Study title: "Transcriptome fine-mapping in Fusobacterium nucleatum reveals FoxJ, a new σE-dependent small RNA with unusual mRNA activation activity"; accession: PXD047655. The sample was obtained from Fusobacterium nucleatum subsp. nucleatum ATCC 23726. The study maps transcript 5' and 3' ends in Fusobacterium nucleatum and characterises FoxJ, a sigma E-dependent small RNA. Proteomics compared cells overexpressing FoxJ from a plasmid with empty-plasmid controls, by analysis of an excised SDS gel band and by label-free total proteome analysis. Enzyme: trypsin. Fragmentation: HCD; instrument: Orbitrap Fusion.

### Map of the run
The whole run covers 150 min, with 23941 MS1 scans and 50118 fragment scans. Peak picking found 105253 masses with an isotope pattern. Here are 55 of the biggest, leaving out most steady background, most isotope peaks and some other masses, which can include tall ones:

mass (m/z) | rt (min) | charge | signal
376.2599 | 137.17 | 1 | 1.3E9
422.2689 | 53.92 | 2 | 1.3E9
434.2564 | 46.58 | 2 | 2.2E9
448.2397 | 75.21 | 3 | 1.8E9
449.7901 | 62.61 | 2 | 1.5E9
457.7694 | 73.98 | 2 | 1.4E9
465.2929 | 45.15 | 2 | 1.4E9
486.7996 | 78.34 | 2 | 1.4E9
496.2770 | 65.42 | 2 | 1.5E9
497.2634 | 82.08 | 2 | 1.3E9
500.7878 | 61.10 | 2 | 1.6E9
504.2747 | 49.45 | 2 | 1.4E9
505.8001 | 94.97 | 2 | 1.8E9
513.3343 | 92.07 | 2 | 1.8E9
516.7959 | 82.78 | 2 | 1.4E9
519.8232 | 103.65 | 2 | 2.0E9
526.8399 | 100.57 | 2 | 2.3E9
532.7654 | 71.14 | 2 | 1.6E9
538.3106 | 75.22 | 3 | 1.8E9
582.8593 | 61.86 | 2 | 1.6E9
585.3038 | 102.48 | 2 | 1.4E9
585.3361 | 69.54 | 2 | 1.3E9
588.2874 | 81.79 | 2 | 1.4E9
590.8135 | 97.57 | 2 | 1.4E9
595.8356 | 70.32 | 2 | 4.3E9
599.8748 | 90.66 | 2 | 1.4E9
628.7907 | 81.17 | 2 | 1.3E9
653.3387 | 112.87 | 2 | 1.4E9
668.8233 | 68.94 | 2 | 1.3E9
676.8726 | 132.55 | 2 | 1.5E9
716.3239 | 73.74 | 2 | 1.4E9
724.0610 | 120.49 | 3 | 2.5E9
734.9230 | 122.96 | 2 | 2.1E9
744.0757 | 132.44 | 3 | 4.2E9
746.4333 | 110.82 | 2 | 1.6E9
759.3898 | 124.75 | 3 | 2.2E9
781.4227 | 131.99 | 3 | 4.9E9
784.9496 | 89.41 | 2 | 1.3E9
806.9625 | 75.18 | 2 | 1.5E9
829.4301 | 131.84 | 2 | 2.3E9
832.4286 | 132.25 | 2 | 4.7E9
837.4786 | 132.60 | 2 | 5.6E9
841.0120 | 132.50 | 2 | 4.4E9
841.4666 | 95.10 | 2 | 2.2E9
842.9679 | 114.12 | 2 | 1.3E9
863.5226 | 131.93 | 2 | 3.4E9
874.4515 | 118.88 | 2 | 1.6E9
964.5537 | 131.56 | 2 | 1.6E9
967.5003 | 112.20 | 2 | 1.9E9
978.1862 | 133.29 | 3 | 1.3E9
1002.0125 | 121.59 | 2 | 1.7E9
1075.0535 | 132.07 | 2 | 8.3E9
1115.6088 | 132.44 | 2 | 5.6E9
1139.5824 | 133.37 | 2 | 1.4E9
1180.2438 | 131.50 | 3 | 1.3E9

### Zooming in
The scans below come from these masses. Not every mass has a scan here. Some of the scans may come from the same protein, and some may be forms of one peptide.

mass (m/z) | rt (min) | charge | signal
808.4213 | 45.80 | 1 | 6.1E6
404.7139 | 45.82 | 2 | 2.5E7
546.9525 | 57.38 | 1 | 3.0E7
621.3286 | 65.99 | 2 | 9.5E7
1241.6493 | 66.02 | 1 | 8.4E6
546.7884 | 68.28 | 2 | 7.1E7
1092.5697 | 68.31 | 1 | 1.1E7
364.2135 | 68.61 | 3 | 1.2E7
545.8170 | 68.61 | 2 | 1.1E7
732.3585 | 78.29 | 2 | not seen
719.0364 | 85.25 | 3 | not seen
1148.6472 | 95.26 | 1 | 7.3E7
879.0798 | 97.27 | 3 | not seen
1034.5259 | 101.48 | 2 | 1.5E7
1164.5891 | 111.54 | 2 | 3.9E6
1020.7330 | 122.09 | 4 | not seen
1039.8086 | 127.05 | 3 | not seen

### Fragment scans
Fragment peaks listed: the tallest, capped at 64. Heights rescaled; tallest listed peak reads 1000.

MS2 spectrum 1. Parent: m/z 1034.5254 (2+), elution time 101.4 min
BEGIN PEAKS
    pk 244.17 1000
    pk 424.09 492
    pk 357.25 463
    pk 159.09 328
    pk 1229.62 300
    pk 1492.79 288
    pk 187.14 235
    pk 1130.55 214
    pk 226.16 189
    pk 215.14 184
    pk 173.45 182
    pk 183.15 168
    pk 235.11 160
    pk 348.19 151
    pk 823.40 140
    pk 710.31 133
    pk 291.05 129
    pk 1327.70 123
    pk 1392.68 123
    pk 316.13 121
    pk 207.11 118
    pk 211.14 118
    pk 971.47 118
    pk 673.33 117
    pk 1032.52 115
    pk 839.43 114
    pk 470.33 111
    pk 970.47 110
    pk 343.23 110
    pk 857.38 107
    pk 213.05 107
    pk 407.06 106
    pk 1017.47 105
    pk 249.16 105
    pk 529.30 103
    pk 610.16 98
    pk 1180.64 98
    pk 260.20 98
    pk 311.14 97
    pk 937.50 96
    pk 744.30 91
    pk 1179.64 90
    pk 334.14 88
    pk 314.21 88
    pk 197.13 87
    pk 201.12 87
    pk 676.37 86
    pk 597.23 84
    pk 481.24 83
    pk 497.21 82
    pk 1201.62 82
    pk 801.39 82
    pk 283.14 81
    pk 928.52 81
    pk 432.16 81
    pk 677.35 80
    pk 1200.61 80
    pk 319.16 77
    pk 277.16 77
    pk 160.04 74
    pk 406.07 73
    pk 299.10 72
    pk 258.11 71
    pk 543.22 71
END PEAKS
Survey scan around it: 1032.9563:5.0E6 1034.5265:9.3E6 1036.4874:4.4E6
Annotation: 226.16 -> y2-H2O | 244.17 -> y2 | 316.13 -> int FGE-H2O | 334.14 -> int FGE | 343.23 -> y3 | 432.16 -> int MGNE | 497.21 -> int YFGE | 529.30 -> y5 | 543.22 -> b5-NH3 | 673.33 -> b6 | 676.37 -> y6 | 801.39 -> b7 | 839.43 -> y7 | 1017.47 -> b9 | 1130.55 -> b10 | 1229.62 -> b11 | 1392.68 -> b12
Leading candidate: KMGNEIQESLVYFGEVPK
Probability: 0.99
Source protein: DNA-directed RNA polymerase subunit beta (rpoB, Q8RHI6)

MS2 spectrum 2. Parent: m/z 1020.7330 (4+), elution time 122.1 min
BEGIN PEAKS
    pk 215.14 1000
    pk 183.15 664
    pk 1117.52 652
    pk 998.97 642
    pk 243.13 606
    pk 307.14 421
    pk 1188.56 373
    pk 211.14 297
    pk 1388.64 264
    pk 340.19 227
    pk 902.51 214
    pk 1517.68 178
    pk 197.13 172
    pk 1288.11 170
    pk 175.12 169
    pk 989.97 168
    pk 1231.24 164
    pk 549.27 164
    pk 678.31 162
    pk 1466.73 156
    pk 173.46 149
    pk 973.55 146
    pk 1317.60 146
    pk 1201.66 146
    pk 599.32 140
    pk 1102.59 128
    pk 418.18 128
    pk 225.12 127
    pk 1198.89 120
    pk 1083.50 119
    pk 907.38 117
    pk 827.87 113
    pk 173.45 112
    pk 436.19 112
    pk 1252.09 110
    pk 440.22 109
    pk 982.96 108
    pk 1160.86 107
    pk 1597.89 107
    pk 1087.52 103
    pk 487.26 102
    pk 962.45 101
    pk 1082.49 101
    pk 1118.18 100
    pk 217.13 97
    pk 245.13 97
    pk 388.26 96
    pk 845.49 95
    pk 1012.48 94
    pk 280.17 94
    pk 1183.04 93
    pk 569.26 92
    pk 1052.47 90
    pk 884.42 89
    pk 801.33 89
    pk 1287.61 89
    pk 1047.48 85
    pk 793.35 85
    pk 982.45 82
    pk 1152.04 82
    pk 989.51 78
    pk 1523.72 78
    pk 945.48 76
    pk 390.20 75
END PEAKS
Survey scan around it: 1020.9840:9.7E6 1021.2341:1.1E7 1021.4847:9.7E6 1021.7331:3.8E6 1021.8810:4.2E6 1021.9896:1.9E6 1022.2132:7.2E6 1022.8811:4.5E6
Annotation: 183.15 -> int PI-CO | 211.14 -> int PI | 215.14 -> a2 | 217.13 -> int FP-CO | 225.12 -> b2-H2O | 243.13 -> b2 | 245.13 -> int FP | 307.14 -> y2 | 340.19 -> int PIE | 390.20 -> b3 | 418.18 -> y3-H2O | 436.19 -> y3 | 440.22 -> int PLND | 487.26 -> b4 | 549.27 -> y4 | 569.26 -> int PLNDE | 678.31 -> y5 | 793.35 -> y6 | 827.87 -> y14^2+ | 884.42 -> y15^2+ | 907.38 -> y7 | 1117.52 -> y9 | 1160.86 -> y30^3+ | 1188.56 -> y10 | 1317.60 -> y11 | 1388.64 -> y12 | 1517.68 -> y13
Leading candidate: EIFPIESSN[Deamidated]GDVRLEYIGYELHEAEAPLNDELEC[Carbamidomethyl]K
Probability: 0.85
Could also be: none of these 0.15
Source protein: DNA-directed RNA polymerase subunit beta (rpoB, Q8RHI6)

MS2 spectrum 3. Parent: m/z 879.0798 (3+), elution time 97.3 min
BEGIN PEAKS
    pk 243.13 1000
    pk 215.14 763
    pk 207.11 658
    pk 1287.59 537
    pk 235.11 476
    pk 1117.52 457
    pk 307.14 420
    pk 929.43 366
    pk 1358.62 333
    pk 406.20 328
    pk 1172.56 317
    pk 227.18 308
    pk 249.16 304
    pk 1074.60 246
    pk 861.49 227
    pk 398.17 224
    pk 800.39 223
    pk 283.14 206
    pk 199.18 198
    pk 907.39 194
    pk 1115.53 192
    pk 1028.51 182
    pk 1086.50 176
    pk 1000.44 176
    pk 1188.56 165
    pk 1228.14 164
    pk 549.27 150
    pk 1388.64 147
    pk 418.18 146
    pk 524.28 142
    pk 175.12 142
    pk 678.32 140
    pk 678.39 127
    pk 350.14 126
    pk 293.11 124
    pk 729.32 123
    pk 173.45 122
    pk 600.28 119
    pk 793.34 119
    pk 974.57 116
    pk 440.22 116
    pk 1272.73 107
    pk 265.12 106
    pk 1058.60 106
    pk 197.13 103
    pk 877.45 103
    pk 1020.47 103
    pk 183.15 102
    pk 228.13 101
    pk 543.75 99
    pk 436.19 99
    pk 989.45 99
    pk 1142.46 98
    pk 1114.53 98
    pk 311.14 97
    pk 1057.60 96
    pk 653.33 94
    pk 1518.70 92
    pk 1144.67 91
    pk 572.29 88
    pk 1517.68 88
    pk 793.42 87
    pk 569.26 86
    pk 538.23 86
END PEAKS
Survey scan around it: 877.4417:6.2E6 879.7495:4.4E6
Compared with scan 2, this peptide measures about 1444.69 Da lighter. Recurring here: scan 2's y4, y5, y6, y7, y9, y10, y12 and y13.
Annotation: 215.14 -> a2 | 243.13 -> b2 | 307.14 -> y2 | 350.14 -> int GYE | 406.20 -> b3 | 418.18 -> y3-H2O | 436.19 -> y3 | 440.22 -> int PLND | 549.27 -> y4 | 569.26 -> int PLNDE | 678.32 -> y5 | 793.34 -> y6 | 907.39 -> y7 | 1020.47 -> y8 | 1117.52 -> y9 | 1188.56 -> y10 | 1388.64 -> y12 | 1517.68 -> y13
Leading candidate: LEYIGYELHEAEAPLNDELEC[Carbamidomethyl]K
Probability: 0.99
Source protein: DNA-directed RNA polymerase subunit beta (rpoB, Q8RHI6)
Likely interfering peptide: ILVC[Carbamidomethyl]GAGILPDNFIKK, 2+, precursor 879.51. Ions: 227.18 -> b2 | 861.49 -> y7 | 974.57 -> y8 | 1144.67 -> y10 | 1272.73 -> y12

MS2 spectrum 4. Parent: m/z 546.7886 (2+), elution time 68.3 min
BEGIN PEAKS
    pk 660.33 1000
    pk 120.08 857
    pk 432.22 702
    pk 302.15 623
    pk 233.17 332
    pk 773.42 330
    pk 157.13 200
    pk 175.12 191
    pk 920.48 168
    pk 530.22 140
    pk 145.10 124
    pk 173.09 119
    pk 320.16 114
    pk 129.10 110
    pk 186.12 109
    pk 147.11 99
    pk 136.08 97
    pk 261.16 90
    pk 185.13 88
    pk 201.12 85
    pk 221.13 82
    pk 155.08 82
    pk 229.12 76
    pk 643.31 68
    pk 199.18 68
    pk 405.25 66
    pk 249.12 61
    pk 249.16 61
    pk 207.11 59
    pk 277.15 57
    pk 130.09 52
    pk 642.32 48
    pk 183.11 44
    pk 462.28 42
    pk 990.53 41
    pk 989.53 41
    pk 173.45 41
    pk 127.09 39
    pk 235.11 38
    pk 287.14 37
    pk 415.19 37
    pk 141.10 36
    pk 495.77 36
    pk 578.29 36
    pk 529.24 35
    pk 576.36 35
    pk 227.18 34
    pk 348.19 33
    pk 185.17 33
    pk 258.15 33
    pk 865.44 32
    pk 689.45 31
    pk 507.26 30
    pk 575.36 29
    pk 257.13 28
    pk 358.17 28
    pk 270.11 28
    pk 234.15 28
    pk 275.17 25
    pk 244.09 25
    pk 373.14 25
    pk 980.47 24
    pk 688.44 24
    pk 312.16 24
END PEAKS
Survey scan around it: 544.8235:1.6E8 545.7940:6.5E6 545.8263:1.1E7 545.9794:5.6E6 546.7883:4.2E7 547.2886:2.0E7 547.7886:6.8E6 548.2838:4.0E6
Annotation: 120.08 -> imm. F | 145.10 -> a2 | 155.08 -> b2-H2O | 173.09 -> b2 | 175.12 -> y1 | 199.18 -> int II-CO | 201.12 -> int IN[Deamidated]-CO | 221.13 -> int TF-CO | 227.18 -> int II | 229.12 -> int IN[Deamidated] | 233.17 -> int FI-CO | 244.09 -> int N[Deamidated]GA | 249.12 -> int TF | 261.16 -> int FI | 287.14 -> y2-NH3 | 302.15 -> b3-H2O | 320.16 -> b3 | 358.17 -> y3-NH3 | 373.14 -> int N[Deamidated]GAE | 415.19 -> y4-NH3 | 432.22 -> y4 | 529.24 -> y5-H2O | 530.22 -> y5-NH3 | 642.32 -> y6-H2O | 643.31 -> y6-NH3 | 660.33 -> y6 | 773.42 -> y7 | 920.48 -> y8
Leading candidate: ATFIIN[Deamidated]GAER
Probability: 0.99
Source protein: DNA-directed RNA polymerase subunit beta (rpoB, Q8RHI6)

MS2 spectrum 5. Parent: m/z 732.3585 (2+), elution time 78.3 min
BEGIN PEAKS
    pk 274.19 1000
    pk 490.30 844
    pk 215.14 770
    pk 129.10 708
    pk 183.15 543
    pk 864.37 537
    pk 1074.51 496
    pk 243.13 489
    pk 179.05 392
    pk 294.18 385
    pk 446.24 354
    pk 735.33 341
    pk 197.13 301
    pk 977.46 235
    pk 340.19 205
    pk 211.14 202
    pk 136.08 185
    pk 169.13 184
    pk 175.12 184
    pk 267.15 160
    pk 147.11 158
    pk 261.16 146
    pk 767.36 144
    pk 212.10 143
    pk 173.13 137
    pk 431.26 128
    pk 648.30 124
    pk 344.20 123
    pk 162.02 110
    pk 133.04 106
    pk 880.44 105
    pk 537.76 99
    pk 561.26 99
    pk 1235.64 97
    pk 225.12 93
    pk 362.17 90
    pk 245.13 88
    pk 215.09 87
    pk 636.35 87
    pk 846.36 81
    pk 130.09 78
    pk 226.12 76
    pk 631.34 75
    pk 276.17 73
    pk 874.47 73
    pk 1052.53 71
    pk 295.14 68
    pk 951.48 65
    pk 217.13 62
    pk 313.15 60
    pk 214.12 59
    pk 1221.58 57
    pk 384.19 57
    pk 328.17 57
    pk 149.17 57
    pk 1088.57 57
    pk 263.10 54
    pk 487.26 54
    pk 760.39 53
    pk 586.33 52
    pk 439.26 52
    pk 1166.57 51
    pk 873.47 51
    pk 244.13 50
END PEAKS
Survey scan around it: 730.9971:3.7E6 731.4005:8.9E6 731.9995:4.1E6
Annotation: 175.12 -> y1 | 183.15 -> int PI-CO | 211.14 -> int PI | 215.14 -> a2 | 217.13 -> int FP-CO | 225.12 -> b2-H2O | 243.13 -> b2 | 245.13 -> int FP | 274.19 -> y2 | 340.19 -> int PIE | 446.24 -> y4 | 487.26 -> b4 | 537.76 -> y10^2+ | 561.26 -> y5 | 648.30 -> y6 | 735.33 -> y7 | 846.36 -> y8-H2O | 864.37 -> y8 | 977.46 -> y9 | 1074.51 -> y10 | 1221.58 -> y11
Leading candidate: EIFPIESSN[Deamidated]GDVR
Probability: 0.99
Source protein: DNA-directed RNA polymerase subunit beta (rpoB, Q8RHI6)

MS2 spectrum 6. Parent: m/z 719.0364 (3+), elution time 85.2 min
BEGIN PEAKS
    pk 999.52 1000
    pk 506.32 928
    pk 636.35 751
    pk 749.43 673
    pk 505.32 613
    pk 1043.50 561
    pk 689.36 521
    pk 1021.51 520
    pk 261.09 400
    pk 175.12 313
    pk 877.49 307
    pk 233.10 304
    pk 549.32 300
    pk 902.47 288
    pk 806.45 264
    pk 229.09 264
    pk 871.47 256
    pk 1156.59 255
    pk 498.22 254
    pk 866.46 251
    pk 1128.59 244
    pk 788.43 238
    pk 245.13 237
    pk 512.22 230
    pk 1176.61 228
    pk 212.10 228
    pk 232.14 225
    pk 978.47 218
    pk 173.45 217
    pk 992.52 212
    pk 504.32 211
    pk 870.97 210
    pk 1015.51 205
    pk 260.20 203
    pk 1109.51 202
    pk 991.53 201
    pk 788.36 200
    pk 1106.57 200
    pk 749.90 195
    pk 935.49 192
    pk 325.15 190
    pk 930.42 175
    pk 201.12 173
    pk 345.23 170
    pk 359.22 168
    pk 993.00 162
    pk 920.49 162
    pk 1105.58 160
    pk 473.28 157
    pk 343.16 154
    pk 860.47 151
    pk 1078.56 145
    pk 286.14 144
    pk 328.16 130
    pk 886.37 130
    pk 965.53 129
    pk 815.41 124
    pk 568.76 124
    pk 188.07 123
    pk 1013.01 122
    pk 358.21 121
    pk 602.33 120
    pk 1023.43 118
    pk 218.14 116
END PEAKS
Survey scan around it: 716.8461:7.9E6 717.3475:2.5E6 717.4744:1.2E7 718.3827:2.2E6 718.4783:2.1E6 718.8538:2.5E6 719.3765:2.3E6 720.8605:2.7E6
Annotation: 175.12 -> y1 | 286.14 -> b3 | 473.28 -> y4 | 602.33 -> y5 | 689.36 -> y6 | 749.90 -> y13^2+ | 788.43 -> y7 | 806.45 -> y14^2+ | 870.97 -> y15^2+ | 871.47 -> y15^2+ iso1 | 902.47 -> y8 | 935.49 -> y16^2+ | 993.00 -> y17^2+ | 999.52 -> y9 | 1013.01 -> y18-NH3^2+ | 1015.51 -> a9 | 1021.51 -> y18^2+ | 1043.50 -> b9 | 1128.59 -> a10 | 1156.59 -> b10
Leading candidate: LGDEEITREIPNVSENALR
Probability: 0.99
Source protein: a variant or close relative of DNA-directed RNA polymerase subunit beta (rpoB, Q8RHI6)
Likely interfering peptide: MEANNQLSGFLGR, 2+, precursor 718.85. Ions: 232.14 -> y2 | 261.09 -> b2 | 345.23 -> y3 | 549.32 -> y5 | 636.35 -> y6 | 749.43 -> y7 | 877.49 -> y8 | 991.53 -> y9 | 1105.58 -> y10 | 1176.61 -> y11

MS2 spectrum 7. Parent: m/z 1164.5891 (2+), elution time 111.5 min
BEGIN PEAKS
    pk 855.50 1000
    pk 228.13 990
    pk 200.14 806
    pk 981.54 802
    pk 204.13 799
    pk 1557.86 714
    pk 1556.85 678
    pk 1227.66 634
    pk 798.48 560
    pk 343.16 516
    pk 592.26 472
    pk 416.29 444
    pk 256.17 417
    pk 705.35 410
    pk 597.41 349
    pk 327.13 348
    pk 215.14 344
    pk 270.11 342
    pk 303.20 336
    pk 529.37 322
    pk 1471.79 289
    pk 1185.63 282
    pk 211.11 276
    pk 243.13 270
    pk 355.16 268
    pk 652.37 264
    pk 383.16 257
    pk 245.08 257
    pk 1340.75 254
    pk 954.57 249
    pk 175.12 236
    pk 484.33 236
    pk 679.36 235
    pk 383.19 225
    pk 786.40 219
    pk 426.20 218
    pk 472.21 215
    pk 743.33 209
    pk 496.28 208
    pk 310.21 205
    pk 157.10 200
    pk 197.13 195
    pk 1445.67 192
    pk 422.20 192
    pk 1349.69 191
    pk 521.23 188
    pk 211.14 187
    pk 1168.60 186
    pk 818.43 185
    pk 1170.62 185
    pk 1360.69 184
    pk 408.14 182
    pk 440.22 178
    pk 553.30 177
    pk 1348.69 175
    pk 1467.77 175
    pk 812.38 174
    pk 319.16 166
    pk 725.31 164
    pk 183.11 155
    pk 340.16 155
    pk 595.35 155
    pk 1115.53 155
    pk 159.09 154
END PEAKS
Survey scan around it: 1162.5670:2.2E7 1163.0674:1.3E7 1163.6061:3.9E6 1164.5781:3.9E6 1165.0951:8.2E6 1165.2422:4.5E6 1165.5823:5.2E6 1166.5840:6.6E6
Annotation: 200.14 -> a2 | 204.13 -> y2 | 211.11 -> b2-NH3 | 228.13 -> b2 | 270.11 -> int PGD | 303.20 -> y3 | 327.13 -> int GPGD | 343.16 -> b3 | 383.19 -> int EVGP | 416.29 -> y4 | 472.21 -> b4 | 496.28 -> int PGDIL | 529.37 -> y5 | 595.35 -> int PGDILV | 725.31 -> b7-NH3 | 798.48 -> y8 | 855.50 -> y9 | 954.57 -> y10 | 1227.66 -> y13
Leading candidate: NLDENGVIM[Oxidation]VGSEVGPGDILVGK
Probability: 0.99
Source protein: a variant or close relative of DNA-directed RNA polymerase subunit beta (rpoB, Q8RHI6)

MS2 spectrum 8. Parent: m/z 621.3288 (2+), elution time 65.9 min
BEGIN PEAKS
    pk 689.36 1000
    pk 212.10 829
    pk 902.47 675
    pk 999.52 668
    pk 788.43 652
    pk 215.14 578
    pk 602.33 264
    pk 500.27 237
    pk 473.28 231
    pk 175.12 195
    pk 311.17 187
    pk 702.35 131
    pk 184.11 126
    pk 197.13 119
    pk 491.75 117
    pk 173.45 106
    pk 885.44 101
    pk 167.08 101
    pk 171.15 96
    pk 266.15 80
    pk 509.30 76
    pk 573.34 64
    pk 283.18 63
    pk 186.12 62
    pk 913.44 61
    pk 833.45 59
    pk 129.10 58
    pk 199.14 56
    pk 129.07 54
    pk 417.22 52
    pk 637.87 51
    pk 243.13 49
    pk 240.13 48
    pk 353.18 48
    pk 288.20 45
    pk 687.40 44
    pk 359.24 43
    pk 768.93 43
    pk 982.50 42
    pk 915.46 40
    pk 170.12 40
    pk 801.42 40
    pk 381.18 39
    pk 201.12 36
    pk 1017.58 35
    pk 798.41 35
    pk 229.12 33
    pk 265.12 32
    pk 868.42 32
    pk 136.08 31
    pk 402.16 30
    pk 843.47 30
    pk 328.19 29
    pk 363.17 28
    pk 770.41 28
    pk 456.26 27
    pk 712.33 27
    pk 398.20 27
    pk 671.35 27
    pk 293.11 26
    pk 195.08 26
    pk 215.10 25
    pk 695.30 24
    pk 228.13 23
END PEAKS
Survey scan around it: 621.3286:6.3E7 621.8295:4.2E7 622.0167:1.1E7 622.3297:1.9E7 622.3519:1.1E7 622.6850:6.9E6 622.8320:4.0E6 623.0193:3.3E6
Relative to scan 6, this peptide measures about 913.44 Da lighter. Shared peaks include scan 6's y1, y4, y5, y6, y7, y8 and y9. Shifted by that mass: that scan's b10 to 243.13 (b2 here).
Annotation: 175.12 -> y1 | 184.11 -> int PN-CO | 212.10 -> int PN | 215.14 -> a2 | 243.13 -> b2 | 288.20 -> y2 | 311.17 -> int PNV | 359.24 -> y3 | 398.20 -> int PNVS | 402.16 -> int SENA | 456.26 -> y4-NH3 | 473.28 -> y4 | 491.75 -> y9-NH3^2+ | 500.27 -> y9^2+ | 602.33 -> y5 | 671.35 -> y6-H2O | 689.36 -> y6 | 770.41 -> y7-H2O | 788.43 -> y7 | 885.44 -> y8-NH3 | 902.47 -> y8 | 982.50 -> y9-NH3 | 999.52 -> y9
Leading candidate: EIPNVSENALR
Probability: 0.99
Source protein: a variant or close relative of DNA-directed RNA polymerase subunit beta (rpoB, Q8RHI6)

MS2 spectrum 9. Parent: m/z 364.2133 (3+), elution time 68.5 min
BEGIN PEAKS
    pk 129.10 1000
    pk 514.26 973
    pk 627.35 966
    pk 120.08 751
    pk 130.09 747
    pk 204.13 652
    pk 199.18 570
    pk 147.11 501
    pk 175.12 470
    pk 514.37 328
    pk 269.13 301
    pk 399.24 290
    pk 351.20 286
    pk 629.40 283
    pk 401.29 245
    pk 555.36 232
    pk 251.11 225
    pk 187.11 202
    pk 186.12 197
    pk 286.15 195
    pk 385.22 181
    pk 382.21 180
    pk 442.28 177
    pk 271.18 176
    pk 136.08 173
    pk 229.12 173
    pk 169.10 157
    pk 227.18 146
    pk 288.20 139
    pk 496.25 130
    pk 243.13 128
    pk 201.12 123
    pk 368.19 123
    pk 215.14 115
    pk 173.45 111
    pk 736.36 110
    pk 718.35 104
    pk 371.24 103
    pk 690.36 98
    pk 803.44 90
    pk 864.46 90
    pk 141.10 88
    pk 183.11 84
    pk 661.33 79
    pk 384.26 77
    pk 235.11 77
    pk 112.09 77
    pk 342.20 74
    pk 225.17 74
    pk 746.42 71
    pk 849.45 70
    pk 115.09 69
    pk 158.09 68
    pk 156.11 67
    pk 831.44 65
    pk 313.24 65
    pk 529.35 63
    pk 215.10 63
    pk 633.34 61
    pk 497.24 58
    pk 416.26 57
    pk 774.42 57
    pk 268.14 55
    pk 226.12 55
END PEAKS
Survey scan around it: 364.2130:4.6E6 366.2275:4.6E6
Annotation: 112.09 -> imm. R-NH3 | 120.08 -> imm. F | 129.10 -> y1-H2O | 130.09 -> y1-NH3 | 147.11 -> y1 | 186.12 -> y2-H2O | 187.11 -> y2-NH3 | 199.18 -> a2 | 204.13 -> y2 | 227.18 -> b2 | 351.20 -> y3 | 385.22 -> int RLD | 399.24 -> int IER | 514.26 -> int ERLD | 864.46 -> y7
Leading candidate: LIERLDFGK
Probability: 0.98
Source protein: DNA-directed RNA polymerase subunit beta (rpoB, Q8RHI6)

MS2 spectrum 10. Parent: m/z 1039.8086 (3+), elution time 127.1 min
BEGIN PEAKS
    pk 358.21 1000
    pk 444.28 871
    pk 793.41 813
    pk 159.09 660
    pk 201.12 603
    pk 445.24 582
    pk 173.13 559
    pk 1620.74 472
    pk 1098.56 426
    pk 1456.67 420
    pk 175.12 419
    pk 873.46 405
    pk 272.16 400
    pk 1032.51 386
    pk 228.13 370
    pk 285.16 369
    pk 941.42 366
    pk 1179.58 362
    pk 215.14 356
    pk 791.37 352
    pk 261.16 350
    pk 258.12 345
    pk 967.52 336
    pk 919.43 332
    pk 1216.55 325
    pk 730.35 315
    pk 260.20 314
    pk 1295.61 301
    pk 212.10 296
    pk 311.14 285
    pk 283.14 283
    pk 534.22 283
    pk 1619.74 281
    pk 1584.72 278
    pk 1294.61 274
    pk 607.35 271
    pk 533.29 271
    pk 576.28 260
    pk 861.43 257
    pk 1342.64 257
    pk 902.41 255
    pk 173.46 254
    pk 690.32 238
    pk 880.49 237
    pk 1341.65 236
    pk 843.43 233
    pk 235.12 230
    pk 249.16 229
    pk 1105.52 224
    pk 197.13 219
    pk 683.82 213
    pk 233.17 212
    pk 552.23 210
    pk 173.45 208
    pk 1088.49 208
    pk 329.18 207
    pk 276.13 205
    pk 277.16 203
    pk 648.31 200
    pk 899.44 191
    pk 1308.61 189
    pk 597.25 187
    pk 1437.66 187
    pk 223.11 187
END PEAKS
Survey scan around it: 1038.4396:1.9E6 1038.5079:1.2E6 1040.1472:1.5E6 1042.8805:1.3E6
Annotation: 261.16 -> y2 | 358.21 -> y3 | 445.24 -> y4 | 534.22 -> b5-H2O | 552.23 -> b5 | 576.28 -> y5 | 690.32 -> y6 | 791.37 -> y7 | 902.41 -> y8-NH3 | 919.43 -> y8 | 941.42 -> b8 | 1032.51 -> y9 | 1088.49 -> b9 | 1179.58 -> y10 | 1216.55 -> b10 | 1294.61 -> y11 | 1295.61 -> y11 iso1 | 1456.67 -> y24-H2O^2+
Leading candidate: GEMPHFLEFQLNSYEDFLQTNMSPNK via the M+1 peak
Probability: 0.70
Could also be: GEMPHFLEFQLN[Deamidated]SYEDFLQTNMSPNK 0.25
A deamidated peptide is hard to tell from a heavier isotope of the unmodified one.
Source protein: DNA-directed RNA polymerase subunit beta (rpoB, Q8RHI6)

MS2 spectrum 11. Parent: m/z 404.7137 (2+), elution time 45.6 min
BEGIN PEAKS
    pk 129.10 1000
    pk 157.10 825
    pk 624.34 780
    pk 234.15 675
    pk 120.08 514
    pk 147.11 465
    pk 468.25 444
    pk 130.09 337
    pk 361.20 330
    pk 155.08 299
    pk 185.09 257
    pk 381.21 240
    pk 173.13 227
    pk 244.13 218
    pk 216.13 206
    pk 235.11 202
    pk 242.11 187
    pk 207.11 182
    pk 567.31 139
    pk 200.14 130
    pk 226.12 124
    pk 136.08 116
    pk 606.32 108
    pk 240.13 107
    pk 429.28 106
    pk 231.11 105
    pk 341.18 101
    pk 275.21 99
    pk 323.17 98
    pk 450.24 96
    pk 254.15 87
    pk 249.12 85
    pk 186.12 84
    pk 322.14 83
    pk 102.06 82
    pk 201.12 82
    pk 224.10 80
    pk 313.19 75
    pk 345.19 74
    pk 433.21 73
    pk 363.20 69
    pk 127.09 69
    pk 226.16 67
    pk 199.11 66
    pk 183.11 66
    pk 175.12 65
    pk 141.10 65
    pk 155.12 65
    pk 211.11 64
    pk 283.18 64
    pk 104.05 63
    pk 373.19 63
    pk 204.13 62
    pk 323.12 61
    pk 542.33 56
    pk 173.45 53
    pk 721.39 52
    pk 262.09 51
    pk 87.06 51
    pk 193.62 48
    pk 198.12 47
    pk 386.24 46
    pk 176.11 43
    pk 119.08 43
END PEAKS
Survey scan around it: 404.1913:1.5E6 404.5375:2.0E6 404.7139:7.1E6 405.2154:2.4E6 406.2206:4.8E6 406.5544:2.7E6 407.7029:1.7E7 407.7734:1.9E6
Annotation: 120.08 -> imm. F | 127.09 -> int PG-CO | 129.10 -> y1-H2O | 130.09 -> y1-NH3 | 147.11 -> y1 | 155.08 -> int PG | 157.10 -> a2 | 185.09 -> b2 | 207.11 -> int SF-CO | 216.13 -> y2-H2O | 224.10 -> b3-H2O | 226.12 -> int GVS-H2O | 234.15 -> y2 | 235.11 -> int SF | 242.11 -> b3 | 244.13 -> int GVS | 254.15 -> int PGV | 313.19 -> a4 | 322.14 -> int SFS | 323.17 -> b4-H2O | 341.18 -> b4 | 361.20 -> y7^2+ | 363.20 -> y3-H2O | 381.21 -> y3 | 450.24 -> y4-H2O | 468.25 -> y4 | 567.31 -> y5 | 606.32 -> y6-H2O | 624.34 -> y6 | 721.39 -> y7
Leading candidate: SPGVSFSK
Probability: 0.99
Source protein: DNA-directed RNA polymerase subunit beta (rpoB, Q8RHI6)

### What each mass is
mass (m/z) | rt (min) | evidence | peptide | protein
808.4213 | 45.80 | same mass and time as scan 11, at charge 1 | SPGVSFSK | rpoB
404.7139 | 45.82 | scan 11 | SPGVSFSK | rpoB
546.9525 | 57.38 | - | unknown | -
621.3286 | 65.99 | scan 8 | EIPNVSENALR | a variant or close relative of rpoB
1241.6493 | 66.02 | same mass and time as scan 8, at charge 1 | EIPNVSENALR | a variant or close relative of rpoB
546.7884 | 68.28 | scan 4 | ATFIIN[Deamidated]GAER | rpoB
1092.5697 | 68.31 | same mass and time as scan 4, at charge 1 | ATFIIN[Deamidated]GAER | rpoB
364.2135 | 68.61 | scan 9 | LIERLDFGK | rpoB
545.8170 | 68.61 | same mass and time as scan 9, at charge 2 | LIERLDFGK | rpoB
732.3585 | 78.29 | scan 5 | EIFPIESSN[Deamidated]GDVR | rpoB
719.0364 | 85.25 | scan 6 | LGDEEITREIPNVSENALR | a variant or close relative of rpoB
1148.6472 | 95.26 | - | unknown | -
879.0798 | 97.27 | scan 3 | LEYIGYELHEAEAPLNDELEC[Carbamidomethyl]K | rpoB
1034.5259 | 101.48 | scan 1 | KMGNEIQESLVYFGEVPK | rpoB
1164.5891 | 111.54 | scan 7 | NLDENGVIM[Oxidation]VGSEVGPGDILVGK | a variant or close relative of rpoB
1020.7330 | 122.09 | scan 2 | EIFPIESSN[Deamidated]GDVRLEYIGYELHEAEAPLNDELEC[Carbamidomethyl]K | rpoB
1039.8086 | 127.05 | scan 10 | GEMPHFLEFQLNSYEDFLQTNMSPNK via the M+1 peak (uncertain) | rpoB

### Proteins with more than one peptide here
- Scans 1, 2, 3, 4, 5, 6, 7, 8, 9, 10 and 11: 11 peptides of DNA-directed RNA polymerase subunit beta (rpoB, Q8RHI6) or of its close relatives.